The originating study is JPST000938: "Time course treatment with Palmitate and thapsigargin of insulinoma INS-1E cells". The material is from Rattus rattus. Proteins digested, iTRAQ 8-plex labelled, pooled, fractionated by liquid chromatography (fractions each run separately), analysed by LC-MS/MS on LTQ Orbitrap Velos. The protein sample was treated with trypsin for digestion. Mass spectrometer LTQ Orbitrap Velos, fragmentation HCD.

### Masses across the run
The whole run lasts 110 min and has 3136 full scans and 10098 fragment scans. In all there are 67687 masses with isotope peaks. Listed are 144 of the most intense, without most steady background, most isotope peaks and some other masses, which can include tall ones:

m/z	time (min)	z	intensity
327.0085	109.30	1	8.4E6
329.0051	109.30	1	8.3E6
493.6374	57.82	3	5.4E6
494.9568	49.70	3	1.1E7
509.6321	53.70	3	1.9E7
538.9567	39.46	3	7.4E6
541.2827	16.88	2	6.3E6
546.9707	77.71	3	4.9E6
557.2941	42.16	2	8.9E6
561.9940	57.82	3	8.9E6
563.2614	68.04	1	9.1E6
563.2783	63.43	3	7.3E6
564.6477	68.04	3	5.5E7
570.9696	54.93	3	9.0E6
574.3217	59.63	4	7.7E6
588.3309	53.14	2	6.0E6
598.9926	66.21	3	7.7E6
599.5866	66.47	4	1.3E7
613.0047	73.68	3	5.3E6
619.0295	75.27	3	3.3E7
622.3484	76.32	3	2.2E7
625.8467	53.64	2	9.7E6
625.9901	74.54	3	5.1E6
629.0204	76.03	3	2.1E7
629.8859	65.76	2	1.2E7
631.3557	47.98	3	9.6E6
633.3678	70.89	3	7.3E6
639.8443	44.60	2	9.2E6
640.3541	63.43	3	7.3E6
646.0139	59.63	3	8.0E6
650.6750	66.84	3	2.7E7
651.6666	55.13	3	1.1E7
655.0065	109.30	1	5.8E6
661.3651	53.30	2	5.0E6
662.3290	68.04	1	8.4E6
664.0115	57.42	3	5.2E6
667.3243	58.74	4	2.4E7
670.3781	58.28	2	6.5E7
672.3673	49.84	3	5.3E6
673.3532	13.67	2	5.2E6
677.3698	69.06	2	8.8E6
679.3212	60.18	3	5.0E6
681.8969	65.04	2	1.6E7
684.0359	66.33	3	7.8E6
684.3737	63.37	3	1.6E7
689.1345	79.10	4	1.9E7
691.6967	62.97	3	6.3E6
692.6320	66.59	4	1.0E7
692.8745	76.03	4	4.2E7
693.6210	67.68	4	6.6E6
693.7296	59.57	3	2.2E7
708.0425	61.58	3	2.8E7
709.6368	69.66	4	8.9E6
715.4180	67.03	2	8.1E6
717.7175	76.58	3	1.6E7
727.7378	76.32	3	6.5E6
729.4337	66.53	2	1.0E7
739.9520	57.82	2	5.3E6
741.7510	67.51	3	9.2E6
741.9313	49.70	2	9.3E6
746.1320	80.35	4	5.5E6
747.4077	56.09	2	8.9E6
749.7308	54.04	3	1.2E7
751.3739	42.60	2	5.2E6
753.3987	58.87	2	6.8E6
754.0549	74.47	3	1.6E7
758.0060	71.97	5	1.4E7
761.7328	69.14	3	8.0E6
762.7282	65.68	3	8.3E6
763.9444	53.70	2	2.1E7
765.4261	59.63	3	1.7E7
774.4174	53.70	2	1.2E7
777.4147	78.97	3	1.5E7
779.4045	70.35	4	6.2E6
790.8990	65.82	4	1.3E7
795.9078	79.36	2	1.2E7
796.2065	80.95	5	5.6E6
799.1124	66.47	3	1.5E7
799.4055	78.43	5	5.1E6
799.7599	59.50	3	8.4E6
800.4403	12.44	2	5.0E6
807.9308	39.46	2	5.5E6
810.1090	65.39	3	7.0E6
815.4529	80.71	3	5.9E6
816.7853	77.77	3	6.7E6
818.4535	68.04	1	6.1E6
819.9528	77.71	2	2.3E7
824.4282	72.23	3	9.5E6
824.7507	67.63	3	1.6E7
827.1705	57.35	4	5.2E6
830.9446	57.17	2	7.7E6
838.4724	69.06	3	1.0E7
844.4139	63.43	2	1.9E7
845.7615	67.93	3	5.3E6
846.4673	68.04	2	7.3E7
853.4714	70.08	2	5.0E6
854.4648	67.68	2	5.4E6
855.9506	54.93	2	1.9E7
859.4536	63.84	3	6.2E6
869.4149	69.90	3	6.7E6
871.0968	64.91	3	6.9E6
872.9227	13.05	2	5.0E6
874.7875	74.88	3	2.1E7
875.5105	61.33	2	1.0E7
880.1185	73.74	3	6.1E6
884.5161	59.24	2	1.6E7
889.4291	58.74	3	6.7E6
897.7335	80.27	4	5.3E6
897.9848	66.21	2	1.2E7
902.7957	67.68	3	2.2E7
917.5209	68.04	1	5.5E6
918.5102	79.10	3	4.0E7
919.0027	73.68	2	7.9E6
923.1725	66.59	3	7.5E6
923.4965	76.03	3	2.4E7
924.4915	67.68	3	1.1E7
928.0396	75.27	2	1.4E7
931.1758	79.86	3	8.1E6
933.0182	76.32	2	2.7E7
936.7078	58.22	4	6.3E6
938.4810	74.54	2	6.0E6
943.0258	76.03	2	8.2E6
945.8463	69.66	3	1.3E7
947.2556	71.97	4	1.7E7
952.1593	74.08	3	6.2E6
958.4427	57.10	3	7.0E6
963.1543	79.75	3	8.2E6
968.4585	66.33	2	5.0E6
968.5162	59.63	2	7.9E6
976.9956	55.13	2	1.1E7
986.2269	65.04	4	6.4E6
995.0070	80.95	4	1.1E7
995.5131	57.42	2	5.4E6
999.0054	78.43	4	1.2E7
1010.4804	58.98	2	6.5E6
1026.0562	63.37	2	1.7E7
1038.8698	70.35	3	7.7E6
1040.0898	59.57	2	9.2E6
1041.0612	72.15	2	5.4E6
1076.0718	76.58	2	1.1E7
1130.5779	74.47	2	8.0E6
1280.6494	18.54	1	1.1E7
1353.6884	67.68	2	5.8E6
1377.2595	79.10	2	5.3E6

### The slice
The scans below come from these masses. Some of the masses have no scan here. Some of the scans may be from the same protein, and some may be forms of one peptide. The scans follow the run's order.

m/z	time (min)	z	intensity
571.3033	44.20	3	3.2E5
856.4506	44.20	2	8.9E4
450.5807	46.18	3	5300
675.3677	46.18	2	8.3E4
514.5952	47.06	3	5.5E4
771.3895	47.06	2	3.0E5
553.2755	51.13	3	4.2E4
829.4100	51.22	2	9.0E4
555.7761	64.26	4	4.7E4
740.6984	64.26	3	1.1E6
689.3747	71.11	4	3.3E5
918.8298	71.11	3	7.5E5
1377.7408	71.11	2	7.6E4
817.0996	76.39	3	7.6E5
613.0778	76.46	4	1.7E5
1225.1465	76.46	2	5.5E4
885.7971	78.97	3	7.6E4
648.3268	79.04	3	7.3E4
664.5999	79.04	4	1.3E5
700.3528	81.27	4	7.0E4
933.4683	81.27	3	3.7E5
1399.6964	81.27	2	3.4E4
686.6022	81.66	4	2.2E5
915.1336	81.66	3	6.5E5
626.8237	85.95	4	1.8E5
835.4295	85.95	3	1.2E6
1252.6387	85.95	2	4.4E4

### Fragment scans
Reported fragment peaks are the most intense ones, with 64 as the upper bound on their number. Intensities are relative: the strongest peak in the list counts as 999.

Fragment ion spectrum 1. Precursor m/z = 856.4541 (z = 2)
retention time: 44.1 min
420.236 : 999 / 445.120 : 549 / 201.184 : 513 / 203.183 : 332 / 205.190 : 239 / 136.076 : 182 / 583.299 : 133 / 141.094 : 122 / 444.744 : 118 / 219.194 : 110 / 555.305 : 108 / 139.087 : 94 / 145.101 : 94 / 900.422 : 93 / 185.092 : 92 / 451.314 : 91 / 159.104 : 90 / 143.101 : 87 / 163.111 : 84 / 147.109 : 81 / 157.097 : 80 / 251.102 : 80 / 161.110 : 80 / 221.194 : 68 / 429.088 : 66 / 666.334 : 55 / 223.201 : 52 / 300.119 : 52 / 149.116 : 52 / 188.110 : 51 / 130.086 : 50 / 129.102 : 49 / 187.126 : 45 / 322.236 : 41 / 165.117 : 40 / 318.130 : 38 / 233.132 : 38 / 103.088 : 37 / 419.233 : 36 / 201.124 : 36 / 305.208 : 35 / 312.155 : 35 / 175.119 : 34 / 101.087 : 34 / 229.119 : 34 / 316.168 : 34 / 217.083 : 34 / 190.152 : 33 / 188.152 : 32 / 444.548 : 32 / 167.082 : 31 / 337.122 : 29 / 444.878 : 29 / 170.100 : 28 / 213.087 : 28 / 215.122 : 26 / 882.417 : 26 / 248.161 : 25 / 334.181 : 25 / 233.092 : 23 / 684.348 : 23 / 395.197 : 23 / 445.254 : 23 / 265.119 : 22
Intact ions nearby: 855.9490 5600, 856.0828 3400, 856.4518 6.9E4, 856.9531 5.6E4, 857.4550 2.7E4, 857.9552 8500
First choice: [iTRAQ8plex]-DYTTDLM[Oxidation]TK[iTRAQ8plex]
Confidence: near certain, 99%
Peak identities: 451.314 -> y1; 420.236 -> b1; 583.299 -> b2; 684.348 -> b3; 900.422 -> b5; 666.334 -> b3-H2O; 882.417 -> b5-H2O; 555.305 -> a2; 300.119 -> int. TTD-H2O; 318.130 -> int. TTD; 136.076 -> imm(Y); 305.208 -> intact tag

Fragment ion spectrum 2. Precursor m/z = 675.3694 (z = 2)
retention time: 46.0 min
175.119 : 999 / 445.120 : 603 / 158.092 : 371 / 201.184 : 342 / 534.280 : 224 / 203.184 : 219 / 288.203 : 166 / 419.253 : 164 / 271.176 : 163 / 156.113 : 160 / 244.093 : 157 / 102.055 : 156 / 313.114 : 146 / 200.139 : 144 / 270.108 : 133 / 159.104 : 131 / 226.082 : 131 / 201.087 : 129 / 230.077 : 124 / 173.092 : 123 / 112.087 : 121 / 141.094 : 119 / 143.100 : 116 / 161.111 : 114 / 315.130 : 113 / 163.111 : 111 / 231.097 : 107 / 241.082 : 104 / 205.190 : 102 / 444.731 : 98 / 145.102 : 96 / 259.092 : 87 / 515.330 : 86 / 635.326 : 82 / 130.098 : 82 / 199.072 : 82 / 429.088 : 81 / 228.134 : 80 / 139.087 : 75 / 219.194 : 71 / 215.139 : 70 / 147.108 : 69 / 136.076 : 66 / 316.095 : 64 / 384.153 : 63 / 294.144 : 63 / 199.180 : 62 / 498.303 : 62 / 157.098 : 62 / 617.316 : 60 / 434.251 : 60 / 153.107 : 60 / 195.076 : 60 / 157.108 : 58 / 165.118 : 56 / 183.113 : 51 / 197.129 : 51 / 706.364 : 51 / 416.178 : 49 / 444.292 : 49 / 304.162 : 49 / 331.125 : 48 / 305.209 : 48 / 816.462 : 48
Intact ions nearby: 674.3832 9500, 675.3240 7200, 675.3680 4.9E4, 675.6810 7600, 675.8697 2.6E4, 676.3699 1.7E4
First choice: [iTRAQ8plex]-NDTAENLLR
Confidence: near certain, 99%
Peak identities: 175.119 -> y1; 288.203 -> y2; 515.330 -> y4; 816.462 -> y7; 419.253 -> b1; 534.280 -> b2; 635.326 -> b3; 706.364 -> b4; 157.108 -> y1-H2O; 158.092 -> y1-NH3; 271.176 -> y2-NH3; 498.303 -> y4-NH3; 617.316 -> b3-H2O; 315.130 -> int. AEN; 416.178 -> int. TAEN; 102.055 -> imm(E); 112.087 -> imm(R-NH3); 305.209 -> intact tag

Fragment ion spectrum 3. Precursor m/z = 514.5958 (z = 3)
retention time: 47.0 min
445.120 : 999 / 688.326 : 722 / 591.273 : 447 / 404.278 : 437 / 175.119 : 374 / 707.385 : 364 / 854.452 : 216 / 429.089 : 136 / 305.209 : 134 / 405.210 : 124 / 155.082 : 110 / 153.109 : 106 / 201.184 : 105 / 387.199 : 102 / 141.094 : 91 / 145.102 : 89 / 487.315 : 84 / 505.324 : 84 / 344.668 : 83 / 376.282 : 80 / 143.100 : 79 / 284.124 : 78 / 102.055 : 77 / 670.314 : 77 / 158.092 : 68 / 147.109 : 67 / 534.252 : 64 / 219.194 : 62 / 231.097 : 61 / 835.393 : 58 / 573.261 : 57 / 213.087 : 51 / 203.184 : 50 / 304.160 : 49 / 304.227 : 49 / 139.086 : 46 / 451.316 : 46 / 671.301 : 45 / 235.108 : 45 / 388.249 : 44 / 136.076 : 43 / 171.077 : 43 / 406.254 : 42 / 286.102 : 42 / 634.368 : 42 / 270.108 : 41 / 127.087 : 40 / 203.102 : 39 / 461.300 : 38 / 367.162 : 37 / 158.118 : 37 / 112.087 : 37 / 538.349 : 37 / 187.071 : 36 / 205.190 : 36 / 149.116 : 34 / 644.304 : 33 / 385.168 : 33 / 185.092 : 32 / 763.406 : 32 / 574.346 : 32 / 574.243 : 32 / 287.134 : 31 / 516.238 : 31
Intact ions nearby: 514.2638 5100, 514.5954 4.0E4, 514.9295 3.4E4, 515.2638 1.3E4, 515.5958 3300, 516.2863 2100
First choice: [iTRAQ8plex]-VTSDFPGETER
Confidence: near certain, 99%
Peak identities: 175.119 -> y1; 304.160 -> y2; 405.210 -> y3; 534.252 -> y4; 591.273 -> y5; 688.326 -> y6; 344.668 -> y6 2+; 835.393 -> y7; 404.278 -> b1; 505.324 -> b2; 707.385 -> b4; 854.452 -> b5; 158.092 -> y1-NH3; 287.134 -> y2-NH3; 387.199 -> y3-H2O; 516.238 -> y4-H2O; 573.261 -> y5-H2O; 574.243 -> y5-NH3; 670.314 -> y6-H2O; 671.301 -> y6-NH3; 487.315 -> b2-H2O; 574.346 -> b3-H2O; 376.282 -> a1; 127.087 -> int. PG-CO; 155.082 -> int. PG; 187.071 -> int. GE; 203.102 -> int. ET-CO; 213.087 -> int. ET-H2O; 231.097 -> int. ET; 284.124 -> int. PGE; 385.168 -> int. PGET; 102.055 -> imm(E); 112.087 -> imm(R-NH3); 305.209 -> intact tag

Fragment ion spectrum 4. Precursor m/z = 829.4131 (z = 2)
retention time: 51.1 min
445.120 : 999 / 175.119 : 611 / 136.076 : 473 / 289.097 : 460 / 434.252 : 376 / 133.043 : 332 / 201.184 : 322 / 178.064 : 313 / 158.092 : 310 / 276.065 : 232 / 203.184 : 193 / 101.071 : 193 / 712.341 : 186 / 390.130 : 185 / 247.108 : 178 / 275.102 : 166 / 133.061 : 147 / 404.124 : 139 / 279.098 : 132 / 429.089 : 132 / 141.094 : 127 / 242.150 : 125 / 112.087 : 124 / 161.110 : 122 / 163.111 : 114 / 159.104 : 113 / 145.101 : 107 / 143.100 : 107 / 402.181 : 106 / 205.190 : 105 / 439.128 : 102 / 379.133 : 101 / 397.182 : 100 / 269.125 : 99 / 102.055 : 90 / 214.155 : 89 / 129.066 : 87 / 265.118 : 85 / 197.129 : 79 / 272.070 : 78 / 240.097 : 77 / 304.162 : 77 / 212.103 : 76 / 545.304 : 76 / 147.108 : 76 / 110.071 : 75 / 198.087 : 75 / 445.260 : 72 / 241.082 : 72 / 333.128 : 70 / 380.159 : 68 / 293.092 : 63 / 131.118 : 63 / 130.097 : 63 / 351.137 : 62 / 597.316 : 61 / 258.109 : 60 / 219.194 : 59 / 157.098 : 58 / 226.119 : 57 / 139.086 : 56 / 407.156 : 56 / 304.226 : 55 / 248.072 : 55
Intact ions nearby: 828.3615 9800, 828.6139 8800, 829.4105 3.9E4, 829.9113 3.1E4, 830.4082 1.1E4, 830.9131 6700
First choice: [iTRAQ8plex]-EYDC[Carbamidomethyl]QILQER
Confidence: near certain, 99%
Peak identities: 175.119 -> y1; 304.162 -> y2; 545.304 -> y4; 434.252 -> b1; 597.316 -> b2; 712.341 -> b3; 158.092 -> y1-NH3; 402.181 -> int. C[Carbamidomethyl]QI; 404.124 -> int. DC[Carbamidomethyl]Q; 439.128 -> int. YDC[Carbamidomethyl]; 101.071 -> imm(Q); 102.055 -> imm(E); 112.087 -> imm(R-NH3); 133.043 -> imm(C(cam)); 136.076 -> imm(Y)

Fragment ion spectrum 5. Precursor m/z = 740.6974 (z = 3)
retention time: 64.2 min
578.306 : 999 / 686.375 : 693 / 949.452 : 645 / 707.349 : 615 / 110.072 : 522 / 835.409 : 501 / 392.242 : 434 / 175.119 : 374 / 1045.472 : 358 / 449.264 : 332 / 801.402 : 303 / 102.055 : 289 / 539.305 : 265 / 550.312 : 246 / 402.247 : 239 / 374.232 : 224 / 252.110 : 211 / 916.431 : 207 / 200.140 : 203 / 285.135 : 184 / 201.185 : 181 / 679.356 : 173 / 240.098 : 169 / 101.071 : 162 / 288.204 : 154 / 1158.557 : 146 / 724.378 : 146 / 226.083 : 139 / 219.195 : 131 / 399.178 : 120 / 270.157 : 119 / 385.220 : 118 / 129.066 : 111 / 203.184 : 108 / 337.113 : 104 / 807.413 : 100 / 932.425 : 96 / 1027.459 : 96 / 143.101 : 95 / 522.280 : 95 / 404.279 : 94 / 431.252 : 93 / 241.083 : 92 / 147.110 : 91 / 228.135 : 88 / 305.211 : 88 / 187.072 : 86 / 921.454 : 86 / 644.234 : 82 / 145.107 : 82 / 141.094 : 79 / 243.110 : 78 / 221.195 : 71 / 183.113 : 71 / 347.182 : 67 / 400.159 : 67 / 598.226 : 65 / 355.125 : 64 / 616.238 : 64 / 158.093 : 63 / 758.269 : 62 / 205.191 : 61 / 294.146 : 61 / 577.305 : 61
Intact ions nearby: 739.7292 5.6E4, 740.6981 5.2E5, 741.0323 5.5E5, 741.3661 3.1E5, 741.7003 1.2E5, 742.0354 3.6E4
First choice: [iTRAQ8plex]-SGEEQNLIEDDFHNLR
Confidence: near certain, 99%
Peak identities: 175.119 -> y1; 288.204 -> y2; 402.247 -> y3; 539.305 -> y4; 270.157 -> y4 2+; 686.375 -> y5; 801.402 -> y6; 916.431 -> y7; 1045.472 -> y8; 1158.557 -> y9; 392.242 -> b1; 449.264 -> b2; 578.306 -> b3; 707.349 -> b4; 835.409 -> b5; 949.452 -> b6; 158.093 -> y1-NH3; 385.220 -> y3-NH3; 522.280 -> y4-NH3; 1027.459 -> y8-H2O; 431.252 -> b2-H2O; 932.425 -> b6-NH3; 550.312 -> a3; 679.356 -> a4; 807.413 -> a5; 921.454 -> a6; 187.072 -> int. GE; 200.140 -> int. NL-CO; 228.135 -> int. NL; 243.110 -> int. QN; 252.110 -> int. HN; 285.135 -> int. FH; 399.178 -> int. FHN; 400.159 -> int. DFH; 101.071 -> imm(Q); 102.055 -> imm(E); 110.072 -> imm(H); 305.211 -> intact tag

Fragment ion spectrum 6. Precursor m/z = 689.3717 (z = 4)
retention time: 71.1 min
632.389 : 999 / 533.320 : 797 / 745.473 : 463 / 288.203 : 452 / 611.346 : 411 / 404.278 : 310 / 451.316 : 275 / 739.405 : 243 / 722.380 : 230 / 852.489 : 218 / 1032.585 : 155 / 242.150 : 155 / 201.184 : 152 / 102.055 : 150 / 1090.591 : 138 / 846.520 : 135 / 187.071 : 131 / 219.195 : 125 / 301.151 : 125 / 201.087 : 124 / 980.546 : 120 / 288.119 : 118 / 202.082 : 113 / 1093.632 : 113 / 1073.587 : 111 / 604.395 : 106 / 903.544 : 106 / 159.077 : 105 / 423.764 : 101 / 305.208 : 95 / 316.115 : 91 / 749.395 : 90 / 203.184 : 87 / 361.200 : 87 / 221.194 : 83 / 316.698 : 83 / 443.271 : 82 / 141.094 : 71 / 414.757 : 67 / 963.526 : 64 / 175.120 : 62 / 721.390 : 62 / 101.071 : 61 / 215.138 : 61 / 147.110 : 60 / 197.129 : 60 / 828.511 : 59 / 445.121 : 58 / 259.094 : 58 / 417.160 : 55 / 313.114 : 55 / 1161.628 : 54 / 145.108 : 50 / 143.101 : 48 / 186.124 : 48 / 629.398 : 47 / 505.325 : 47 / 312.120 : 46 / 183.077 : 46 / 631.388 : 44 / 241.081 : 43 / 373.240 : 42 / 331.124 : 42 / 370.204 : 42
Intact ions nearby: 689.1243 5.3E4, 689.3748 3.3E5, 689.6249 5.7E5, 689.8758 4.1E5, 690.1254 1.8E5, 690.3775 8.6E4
First choice: [iTRAQ8plex]-VEVITGEEAESNVLQIQC[Carbamidomethyl]K[iTRAQ8plex]
Confidence: near certain, 99%
Peak identities: 451.316 -> y1; 611.346 -> y2; 739.405 -> y3; 370.204 -> y3 2+; 852.489 -> y4; 980.546 -> y5; 1093.632 -> y6; 404.278 -> b1; 533.320 -> b2; 632.389 -> b3; 745.473 -> b4; 846.520 -> b5; 903.544 -> b6; 1032.585 -> b7; 1161.628 -> b8; 721.390 -> y3-H2O; 722.380 -> y3-NH3; 963.526 -> y5-NH3; 828.511 -> b5-H2O; 505.325 -> a2; 604.395 -> a3; 159.077 -> int. TG; 183.077 -> int. EA-H2O; 187.071 -> int. GE; 197.129 -> int. IT-H2O; 201.087 -> int. EA; 202.082 -> int. SN; 215.138 -> int. IT; 241.081 -> int. EE-H2O; 242.150 -> int. LQ; 259.094 -> int. EE; 288.119 -> int. TGE; 301.151 -> int. SNV; 313.114 -> int. ESN-H2O; 316.115 -> int. GEE; 331.124 -> int. ESN; 417.160 -> int. TGEE; 101.071 -> imm(Q); 102.055 -> imm(E); 305.208 -> intact tag

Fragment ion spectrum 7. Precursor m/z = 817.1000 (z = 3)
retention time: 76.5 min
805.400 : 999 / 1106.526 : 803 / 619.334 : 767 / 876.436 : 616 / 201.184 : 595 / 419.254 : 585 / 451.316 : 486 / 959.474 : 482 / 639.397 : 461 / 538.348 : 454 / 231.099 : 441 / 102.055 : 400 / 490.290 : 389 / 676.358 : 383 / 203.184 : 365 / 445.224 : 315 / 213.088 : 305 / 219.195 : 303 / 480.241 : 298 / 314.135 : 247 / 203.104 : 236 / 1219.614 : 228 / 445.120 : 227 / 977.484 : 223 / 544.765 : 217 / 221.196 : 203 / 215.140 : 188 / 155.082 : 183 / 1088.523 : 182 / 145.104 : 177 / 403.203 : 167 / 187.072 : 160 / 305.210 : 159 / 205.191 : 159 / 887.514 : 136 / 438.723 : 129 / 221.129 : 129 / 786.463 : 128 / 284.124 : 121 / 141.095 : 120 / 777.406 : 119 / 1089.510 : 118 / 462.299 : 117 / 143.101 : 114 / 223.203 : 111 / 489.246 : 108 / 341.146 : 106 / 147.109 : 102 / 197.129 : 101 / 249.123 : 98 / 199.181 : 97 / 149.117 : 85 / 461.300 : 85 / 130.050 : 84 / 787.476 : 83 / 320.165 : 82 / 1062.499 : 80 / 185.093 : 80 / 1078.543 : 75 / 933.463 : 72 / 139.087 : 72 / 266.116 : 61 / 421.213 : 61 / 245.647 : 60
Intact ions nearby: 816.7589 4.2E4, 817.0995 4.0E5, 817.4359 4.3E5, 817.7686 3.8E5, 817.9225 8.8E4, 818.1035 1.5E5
First choice: [iTRAQ8plex]-NAEGEATELITETFTSK[iTRAQ8plex]
Confidence: near certain, 99%
Peak identities: 451.316 -> y1; 538.348 -> y2; 639.397 -> y3; 786.463 -> y4; 887.514 -> y5; 419.254 -> b1; 490.290 -> b2; 619.334 -> b3; 676.358 -> b4; 805.400 -> b5; 876.436 -> b6; 977.484 -> b7; 1106.526 -> b8; 1219.614 -> b9; 959.474 -> b7-H2O; 1088.523 -> b8-H2O; 1089.510 -> b8-NH3; 462.299 -> a2; 777.406 -> a5; 1078.543 -> a8; 187.072 -> int. EG; 197.129 -> int. IT-H2O; 203.104 -> int. TE-CO; 213.088 -> int. TE-H2O; 215.140 -> int. IT; 221.129 -> int. TF-CO; 231.099 -> int. TE; 249.123 -> int. TF; 445.224 -> int. ITET; 102.055 -> imm(E); 305.210 -> intact tag; 787.476 -> y4 isotope

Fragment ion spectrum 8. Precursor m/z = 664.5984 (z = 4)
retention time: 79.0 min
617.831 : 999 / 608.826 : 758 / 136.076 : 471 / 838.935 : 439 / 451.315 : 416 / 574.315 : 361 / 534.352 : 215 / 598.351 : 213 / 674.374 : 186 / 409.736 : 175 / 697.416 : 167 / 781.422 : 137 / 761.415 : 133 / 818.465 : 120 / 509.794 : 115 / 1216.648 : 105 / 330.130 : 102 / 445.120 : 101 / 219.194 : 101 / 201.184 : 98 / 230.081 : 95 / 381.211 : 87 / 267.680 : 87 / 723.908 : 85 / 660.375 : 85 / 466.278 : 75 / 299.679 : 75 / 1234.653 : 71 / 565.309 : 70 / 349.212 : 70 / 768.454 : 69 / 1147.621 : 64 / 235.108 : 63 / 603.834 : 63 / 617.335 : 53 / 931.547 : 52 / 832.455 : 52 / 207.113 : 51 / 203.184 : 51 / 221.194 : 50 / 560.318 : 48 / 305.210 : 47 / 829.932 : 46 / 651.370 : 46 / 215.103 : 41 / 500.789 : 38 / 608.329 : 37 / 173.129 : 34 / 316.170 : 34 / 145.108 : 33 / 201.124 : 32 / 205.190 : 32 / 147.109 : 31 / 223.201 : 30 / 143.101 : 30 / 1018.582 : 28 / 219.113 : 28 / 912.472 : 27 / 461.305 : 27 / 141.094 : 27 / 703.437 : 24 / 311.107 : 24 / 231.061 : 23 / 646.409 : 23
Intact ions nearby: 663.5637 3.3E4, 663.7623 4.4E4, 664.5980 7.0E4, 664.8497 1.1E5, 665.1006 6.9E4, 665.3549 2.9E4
First choice: [iTRAQ8plex]-RLEDLSESIVN[Deamidated]DFAYM[Oxidation]K[iTRAQ8plex]
Confidence: near certain, 98%
Peak identities: 451.315 -> y1; 598.351 -> y2; 299.679 -> y2 2+; 761.415 -> y3; 381.211 -> y3 2+; 832.455 -> y4; 703.437 -> b3; 818.465 -> b4; 409.736 -> b4 2+; 931.547 -> b5; 466.278 -> b5 2+; 1018.582 -> b6; 509.794 -> b6 2+; 1147.621 -> b7; 574.315 -> b7 2+; 1234.653 -> b8; 617.831 -> b8 2+; 674.374 -> b9 2+; 723.908 -> b10 2+; 781.422 -> b11 2+; 838.935 -> b12 2+; 912.472 -> b13 2+; 534.352 -> y2-CH4SO; 267.680 -> y2-CH4SO 2+; 697.416 -> y3-CH4SO; 349.212 -> y3-CH4SO 2+; 768.454 -> y4-CH4SO; 500.789 -> b6-H2O 2+; 565.309 -> b7-H2O 2+; 1216.648 -> b8-H2O; 608.826 -> b8-H2O 2+; 829.932 -> b12-H2O 2+; 173.129 -> int. LS-CO; 201.124 -> int. LS; 207.113 -> int. AY-CO; 215.103 -> int. VN[Deamidated]; 219.113 -> int. FA; 231.061 -> int. N[Deamidated]D; 235.108 -> int. AY; 311.107 -> int. YM[Oxidation]; 330.130 -> int. VN[Deamidated]D; 136.076 -> imm(Y); 305.210 -> intact tag

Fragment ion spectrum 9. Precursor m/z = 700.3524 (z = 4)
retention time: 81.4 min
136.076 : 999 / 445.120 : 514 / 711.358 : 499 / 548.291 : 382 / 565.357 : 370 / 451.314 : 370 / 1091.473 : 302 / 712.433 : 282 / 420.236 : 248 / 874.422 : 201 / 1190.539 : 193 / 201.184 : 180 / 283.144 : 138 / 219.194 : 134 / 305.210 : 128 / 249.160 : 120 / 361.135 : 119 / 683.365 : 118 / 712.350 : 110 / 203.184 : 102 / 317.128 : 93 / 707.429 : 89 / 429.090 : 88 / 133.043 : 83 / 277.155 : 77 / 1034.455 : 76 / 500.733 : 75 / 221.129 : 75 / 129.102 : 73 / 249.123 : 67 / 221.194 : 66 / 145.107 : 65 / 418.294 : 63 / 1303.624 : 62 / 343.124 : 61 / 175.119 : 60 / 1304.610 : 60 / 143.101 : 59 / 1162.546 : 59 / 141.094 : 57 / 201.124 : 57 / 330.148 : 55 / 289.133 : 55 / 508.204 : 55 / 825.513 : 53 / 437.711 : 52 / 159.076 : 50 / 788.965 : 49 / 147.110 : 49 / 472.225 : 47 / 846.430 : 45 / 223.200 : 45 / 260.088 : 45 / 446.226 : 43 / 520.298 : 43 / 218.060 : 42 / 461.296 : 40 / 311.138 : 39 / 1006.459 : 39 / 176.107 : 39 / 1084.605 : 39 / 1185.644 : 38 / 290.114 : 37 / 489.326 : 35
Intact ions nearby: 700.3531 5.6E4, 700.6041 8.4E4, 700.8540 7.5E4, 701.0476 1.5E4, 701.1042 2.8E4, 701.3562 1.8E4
First choice: [iTRAQ8plex]-DQYYC[Carbamidomethyl]GVLYFTGSDIFNK[iTRAQ8plex]
Confidence: near certain, 99%
Peak identities: 451.314 -> y1; 565.357 -> y2; 712.433 -> y3; 825.513 -> y4; 1084.605 -> y7; 1185.644 -> y8; 420.236 -> b1; 548.291 -> b2; 711.358 -> b3; 874.422 -> b4; 1034.455 -> b5; 1091.473 -> b6; 1190.539 -> b7; 1303.624 -> b8; 520.298 -> a2; 683.365 -> a3; 846.430 -> a4; 1006.459 -> a5; 1162.546 -> a7; 159.076 -> int. TG; 218.060 -> int. C[Carbamidomethyl]G; 221.129 -> int. FT-CO; 249.123 -> int. FT; 249.160 -> int. LY-CO; 260.088 -> int. GSD; 277.155 -> int. LY; 283.144 -> int. YF-CO; 311.138 -> int. YF; 317.128 -> int. C[Carbamidomethyl]GV; 361.135 -> int. TGSD; 133.043 -> imm(C(cam)); 136.076 -> imm(Y); 305.210 -> intact tag; 712.350 -> b3 isotope; 1304.610 -> b8 isotope

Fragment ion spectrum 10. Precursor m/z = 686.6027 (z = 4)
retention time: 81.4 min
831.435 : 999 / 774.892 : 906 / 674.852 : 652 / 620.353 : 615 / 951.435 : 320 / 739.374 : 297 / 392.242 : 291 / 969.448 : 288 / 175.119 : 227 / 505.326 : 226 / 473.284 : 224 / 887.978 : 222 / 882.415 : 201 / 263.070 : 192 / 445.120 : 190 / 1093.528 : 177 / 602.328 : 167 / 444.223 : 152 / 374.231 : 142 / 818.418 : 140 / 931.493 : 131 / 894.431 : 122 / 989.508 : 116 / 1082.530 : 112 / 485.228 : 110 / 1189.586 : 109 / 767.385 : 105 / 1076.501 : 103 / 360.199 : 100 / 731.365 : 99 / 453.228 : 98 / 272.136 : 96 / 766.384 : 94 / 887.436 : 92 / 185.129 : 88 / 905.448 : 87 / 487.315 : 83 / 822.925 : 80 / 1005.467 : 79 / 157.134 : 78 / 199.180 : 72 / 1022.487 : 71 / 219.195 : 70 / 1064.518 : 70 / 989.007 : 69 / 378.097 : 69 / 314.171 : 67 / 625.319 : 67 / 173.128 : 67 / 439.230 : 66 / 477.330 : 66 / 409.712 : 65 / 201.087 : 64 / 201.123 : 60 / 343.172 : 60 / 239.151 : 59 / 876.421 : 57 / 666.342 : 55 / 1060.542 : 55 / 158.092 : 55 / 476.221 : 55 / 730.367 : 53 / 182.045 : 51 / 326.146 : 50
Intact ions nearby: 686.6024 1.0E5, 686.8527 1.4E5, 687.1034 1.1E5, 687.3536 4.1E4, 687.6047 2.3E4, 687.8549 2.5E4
First choice: [iTRAQ8plex]-SLDM[Oxidation]DSIIAEVRAQYEEIANR
Confidence: near certain, 99%
Peak identities: 175.119 -> y1; 360.199 -> y3; 473.284 -> y4; 602.328 -> y5; 731.365 -> y6; 894.431 -> y7; 1022.487 -> y8; 1093.528 -> y9; 625.319 -> y10 2+; 674.852 -> y11 2+; 739.374 -> y12 2+; 774.892 -> y13 2+; 831.435 -> y14 2+; 887.978 -> y15 2+; 931.493 -> y16 2+; 989.007 -> y17 2+; 392.242 -> b1; 505.326 -> b2; 620.353 -> b3; 767.385 -> b4; 882.415 -> b5; 969.448 -> b6; 1082.530 -> b7; 158.092 -> y1-NH3; 272.136 -> y2-NH3; 343.172 -> y3-NH3; 876.421 -> y7-H2O; 1005.467 -> y8-NH3; 1076.501 -> y9-NH3; 666.342 -> y11-NH3 2+; 730.367 -> y12-H2O 2+; 766.384 -> y13-NH3 2+; 822.925 -> y14-NH3 2+; 487.315 -> b2-H2O; 818.418 -> b5-CH4SO; 905.448 -> b6-CH4SO; 951.435 -> b6-H2O; 1064.518 -> b7-H2O; 477.330 -> a2; 157.134 -> int. IA-CO; 173.128 -> int. SI-CO; 185.129 -> int. IA; 201.087 -> int. AE; 201.123 -> int. SI; 263.070 -> int. DM[Oxidation]; 314.171 -> int. IAE; 378.097 -> int. DM[Oxidation]D; 989.508 -> y17 2+ isotope

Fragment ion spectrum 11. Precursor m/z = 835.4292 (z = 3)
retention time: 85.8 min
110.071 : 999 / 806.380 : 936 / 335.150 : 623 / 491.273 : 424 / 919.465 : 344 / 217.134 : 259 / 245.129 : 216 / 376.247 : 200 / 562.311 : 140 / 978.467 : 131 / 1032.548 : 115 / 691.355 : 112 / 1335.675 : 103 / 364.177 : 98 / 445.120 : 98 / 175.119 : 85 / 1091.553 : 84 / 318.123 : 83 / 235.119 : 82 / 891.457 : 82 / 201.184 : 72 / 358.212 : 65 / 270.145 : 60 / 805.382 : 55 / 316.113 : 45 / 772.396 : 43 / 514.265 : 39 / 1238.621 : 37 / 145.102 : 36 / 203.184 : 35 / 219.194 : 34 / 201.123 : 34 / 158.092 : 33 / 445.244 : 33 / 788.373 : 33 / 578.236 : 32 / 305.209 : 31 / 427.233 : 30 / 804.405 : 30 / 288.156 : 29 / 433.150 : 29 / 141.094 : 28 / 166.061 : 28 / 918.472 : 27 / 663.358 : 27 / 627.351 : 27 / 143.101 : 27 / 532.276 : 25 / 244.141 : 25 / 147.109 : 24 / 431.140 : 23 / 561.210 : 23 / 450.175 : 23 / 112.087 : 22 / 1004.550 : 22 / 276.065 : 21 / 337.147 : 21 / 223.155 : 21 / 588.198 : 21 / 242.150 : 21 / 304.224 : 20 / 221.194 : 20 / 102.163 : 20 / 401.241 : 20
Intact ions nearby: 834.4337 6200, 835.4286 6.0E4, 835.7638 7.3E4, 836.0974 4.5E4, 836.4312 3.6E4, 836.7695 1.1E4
First choice: [iTRAQ8plex]-ADAEDLLHPFLSSILQDC[Carbamidomethyl]R
Confidence: near certain, 99%
Peak identities: 175.119 -> y1; 335.150 -> y2; 450.175 -> y3; 578.236 -> y4; 804.405 -> y6; 978.467 -> y8; 1091.553 -> y9; 1238.621 -> y10; 1335.675 -> y11; 376.247 -> b1; 491.273 -> b2; 562.311 -> b3; 691.355 -> b4; 806.380 -> b5; 919.465 -> b6; 1032.548 -> b7; 158.092 -> y1-NH3; 318.123 -> y2-NH3; 433.150 -> y3-NH3; 561.210 -> y4-NH3; 788.373 -> b5-H2O; 663.358 -> a4; 1004.550 -> a7; 201.123 -> int. LS; 217.134 -> int. PF-CO; 235.119 -> int. HP; 242.150 -> int. LQ; 245.129 -> int. PF; 270.145 -> int. LSS-H2O; 276.065 -> int. DC[Carbamidomethyl]; 288.156 -> int. LSS; 316.113 -> int. DAE; 358.212 -> int. PFL; 401.241 -> int. LSSI; 431.140 -> int. DAED; 445.244 -> int. PFLS; 532.276 -> int. PFLSS; 110.071 -> imm(H); 112.087 -> imm(R-NH3); 305.209 -> intact tag

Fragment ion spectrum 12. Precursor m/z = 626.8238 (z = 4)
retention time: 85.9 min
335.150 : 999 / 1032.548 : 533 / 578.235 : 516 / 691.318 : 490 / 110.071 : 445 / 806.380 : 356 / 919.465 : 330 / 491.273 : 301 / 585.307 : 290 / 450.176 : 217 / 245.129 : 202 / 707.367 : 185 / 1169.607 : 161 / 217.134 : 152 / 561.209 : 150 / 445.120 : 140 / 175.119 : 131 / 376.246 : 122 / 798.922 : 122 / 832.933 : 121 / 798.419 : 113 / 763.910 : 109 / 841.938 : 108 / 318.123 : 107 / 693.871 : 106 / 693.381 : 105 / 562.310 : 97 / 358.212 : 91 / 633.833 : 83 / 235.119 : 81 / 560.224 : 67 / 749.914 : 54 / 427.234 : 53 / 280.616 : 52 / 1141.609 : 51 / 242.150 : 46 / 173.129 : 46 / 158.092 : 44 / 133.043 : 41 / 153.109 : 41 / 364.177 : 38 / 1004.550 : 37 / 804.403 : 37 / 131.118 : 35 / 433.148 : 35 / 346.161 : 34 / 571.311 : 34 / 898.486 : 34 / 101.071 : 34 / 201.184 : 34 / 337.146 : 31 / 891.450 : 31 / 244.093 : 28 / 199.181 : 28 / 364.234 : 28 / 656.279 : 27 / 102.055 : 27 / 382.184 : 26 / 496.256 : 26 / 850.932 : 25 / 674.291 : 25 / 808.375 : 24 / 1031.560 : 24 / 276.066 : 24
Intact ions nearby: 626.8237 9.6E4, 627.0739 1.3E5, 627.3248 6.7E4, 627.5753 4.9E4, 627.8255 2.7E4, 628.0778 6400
Same neutral mass as scan 11, at another charge and at about the same time. Recurring here: that scan's b5, b6, b7, y1, y2, y3, y4 and y6.
First choice: [iTRAQ8plex]-ADAEDLLHPFLSSILQDC[Carbamidomethyl]R
Confidence: near certain, 99%
Peak identities: 175.119 -> y1; 335.150 -> y2; 450.176 -> y3; 578.235 -> y4; 691.318 -> y5; 346.161 -> y5 2+; 804.403 -> y6; 376.246 -> b1; 491.273 -> b2; 562.310 -> b3; 806.380 -> b5; 919.465 -> b6; 1032.548 -> b7; 1169.607 -> b8; 585.307 -> b8 2+; 633.833 -> b9 2+; 707.367 -> b10 2+; 763.910 -> b11 2+; 850.932 -> b13 2+; 158.092 -> y1-NH3; 318.123 -> y2-NH3; 433.148 -> y3-NH3; 560.224 -> y4-H2O; 561.209 -> y4-NH3; 280.616 -> y4-H2O 2+; 674.291 -> y5-NH3; 798.419 -> b12-H2O 2+; 841.938 -> b13-H2O 2+; 898.486 -> b14-H2O 2+; 1004.550 -> a7; 1141.609 -> a8; 217.134 -> int. PF-CO; 235.119 -> int. HP; 242.150 -> int. LQ; 244.093 -> int. QD; 245.129 -> int. PF; 276.066 -> int. DC[Carbamidomethyl]; 358.212 -> int. PFL; 364.234 -> int. LLH; 382.184 -> int. HPF; 101.071 -> imm(Q); 102.055 -> imm(E); 110.071 -> imm(H); 133.043 -> imm(C(cam)); 798.922 -> b12-H2O 2+ isotope

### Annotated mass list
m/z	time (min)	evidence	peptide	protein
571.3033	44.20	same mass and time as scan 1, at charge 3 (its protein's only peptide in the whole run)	[iTRAQ8plex]-DYTTDLM[Oxidation]TK[iTRAQ8plex]	Grn (rests on one peptide)
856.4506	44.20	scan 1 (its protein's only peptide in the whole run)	[iTRAQ8plex]-DYTTDLM[Oxidation]TK[iTRAQ8plex]	Grn (rests on one peptide)
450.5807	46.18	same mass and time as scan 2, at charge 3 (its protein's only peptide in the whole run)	[iTRAQ8plex]-NDTAENLLR	Isyna1 (rests on one peptide)
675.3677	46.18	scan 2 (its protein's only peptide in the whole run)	[iTRAQ8plex]-NDTAENLLR	Isyna1 (rests on one peptide)
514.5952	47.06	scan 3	[iTRAQ8plex]-VTSDFPGETER	Syne2
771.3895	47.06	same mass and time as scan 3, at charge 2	[iTRAQ8plex]-VTSDFPGETER	Syne2
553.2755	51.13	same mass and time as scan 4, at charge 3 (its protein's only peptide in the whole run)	[iTRAQ8plex]-EYDC[Carbamidomethyl]QILQER	Jakmip2 (rests on one peptide)
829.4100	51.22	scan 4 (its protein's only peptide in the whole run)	[iTRAQ8plex]-EYDC[Carbamidomethyl]QILQER	Jakmip2 (rests on one peptide)
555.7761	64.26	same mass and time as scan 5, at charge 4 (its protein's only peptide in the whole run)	[iTRAQ8plex]-SGEEQNLIEDDFHNLR	Muc13 (rests on one peptide)
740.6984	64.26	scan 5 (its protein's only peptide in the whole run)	[iTRAQ8plex]-SGEEQNLIEDDFHNLR	Muc13 (rests on one peptide)
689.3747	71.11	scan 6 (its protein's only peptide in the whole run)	[iTRAQ8plex]-VEVITGEEAESNVLQIQC[Carbamidomethyl]K[iTRAQ8plex]	Ranbp3 (rests on one peptide)
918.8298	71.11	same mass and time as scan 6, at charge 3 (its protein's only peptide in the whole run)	[iTRAQ8plex]-VEVITGEEAESNVLQIQC[Carbamidomethyl]K[iTRAQ8plex]	Ranbp3 (rests on one peptide)
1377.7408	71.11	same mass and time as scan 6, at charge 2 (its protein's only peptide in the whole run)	[iTRAQ8plex]-VEVITGEEAESNVLQIQC[Carbamidomethyl]K[iTRAQ8plex]	Ranbp3 (rests on one peptide)
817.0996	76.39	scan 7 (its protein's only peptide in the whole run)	[iTRAQ8plex]-NAEGEATELITETFTSK[iTRAQ8plex]	Ercc3 (rests on one peptide)
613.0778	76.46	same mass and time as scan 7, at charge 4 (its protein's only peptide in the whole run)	[iTRAQ8plex]-NAEGEATELITETFTSK[iTRAQ8plex]	Ercc3 (rests on one peptide)
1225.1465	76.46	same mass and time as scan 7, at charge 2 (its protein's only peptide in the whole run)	[iTRAQ8plex]-NAEGEATELITETFTSK[iTRAQ8plex]	Ercc3 (rests on one peptide)
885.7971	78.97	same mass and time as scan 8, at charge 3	[iTRAQ8plex]-RLEDLSESIVN[Deamidated]DFAYM[Oxidation]K[iTRAQ8plex]	Tmed10
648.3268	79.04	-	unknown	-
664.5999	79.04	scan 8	[iTRAQ8plex]-RLEDLSESIVN[Deamidated]DFAYM[Oxidation]K[iTRAQ8plex]	Tmed10
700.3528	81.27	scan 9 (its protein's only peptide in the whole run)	[iTRAQ8plex]-DQYYC[Carbamidomethyl]GVLYFTGSDIFNK[iTRAQ8plex]	Polb (rests on one peptide)
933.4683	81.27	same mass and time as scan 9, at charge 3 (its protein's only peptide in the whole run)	[iTRAQ8plex]-DQYYC[Carbamidomethyl]GVLYFTGSDIFNK[iTRAQ8plex]	Polb (rests on one peptide)
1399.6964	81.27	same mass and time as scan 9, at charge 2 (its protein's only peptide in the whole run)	[iTRAQ8plex]-DQYYC[Carbamidomethyl]GVLYFTGSDIFNK[iTRAQ8plex]	Polb (rests on one peptide)
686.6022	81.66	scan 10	[iTRAQ8plex]-SLDM[Oxidation]DSIIAEVRAQYEEIANR	Krt8 (or a close relative)
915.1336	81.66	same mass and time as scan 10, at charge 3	[iTRAQ8plex]-SLDM[Oxidation]DSIIAEVRAQYEEIANR	Krt8 (or a close relative)
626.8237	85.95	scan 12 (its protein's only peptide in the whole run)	[iTRAQ8plex]-ADAEDLLHPFLSSILQDC[Carbamidomethyl]R	Mms19 (rests on one peptide)
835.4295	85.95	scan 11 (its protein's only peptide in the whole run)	[iTRAQ8plex]-ADAEDLLHPFLSSILQDC[Carbamidomethyl]R	Mms19 (rests on one peptide)
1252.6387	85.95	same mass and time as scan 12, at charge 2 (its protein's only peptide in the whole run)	[iTRAQ8plex]-ADAEDLLHPFLSSILQDC[Carbamidomethyl]R	Mms19 (rests on one peptide)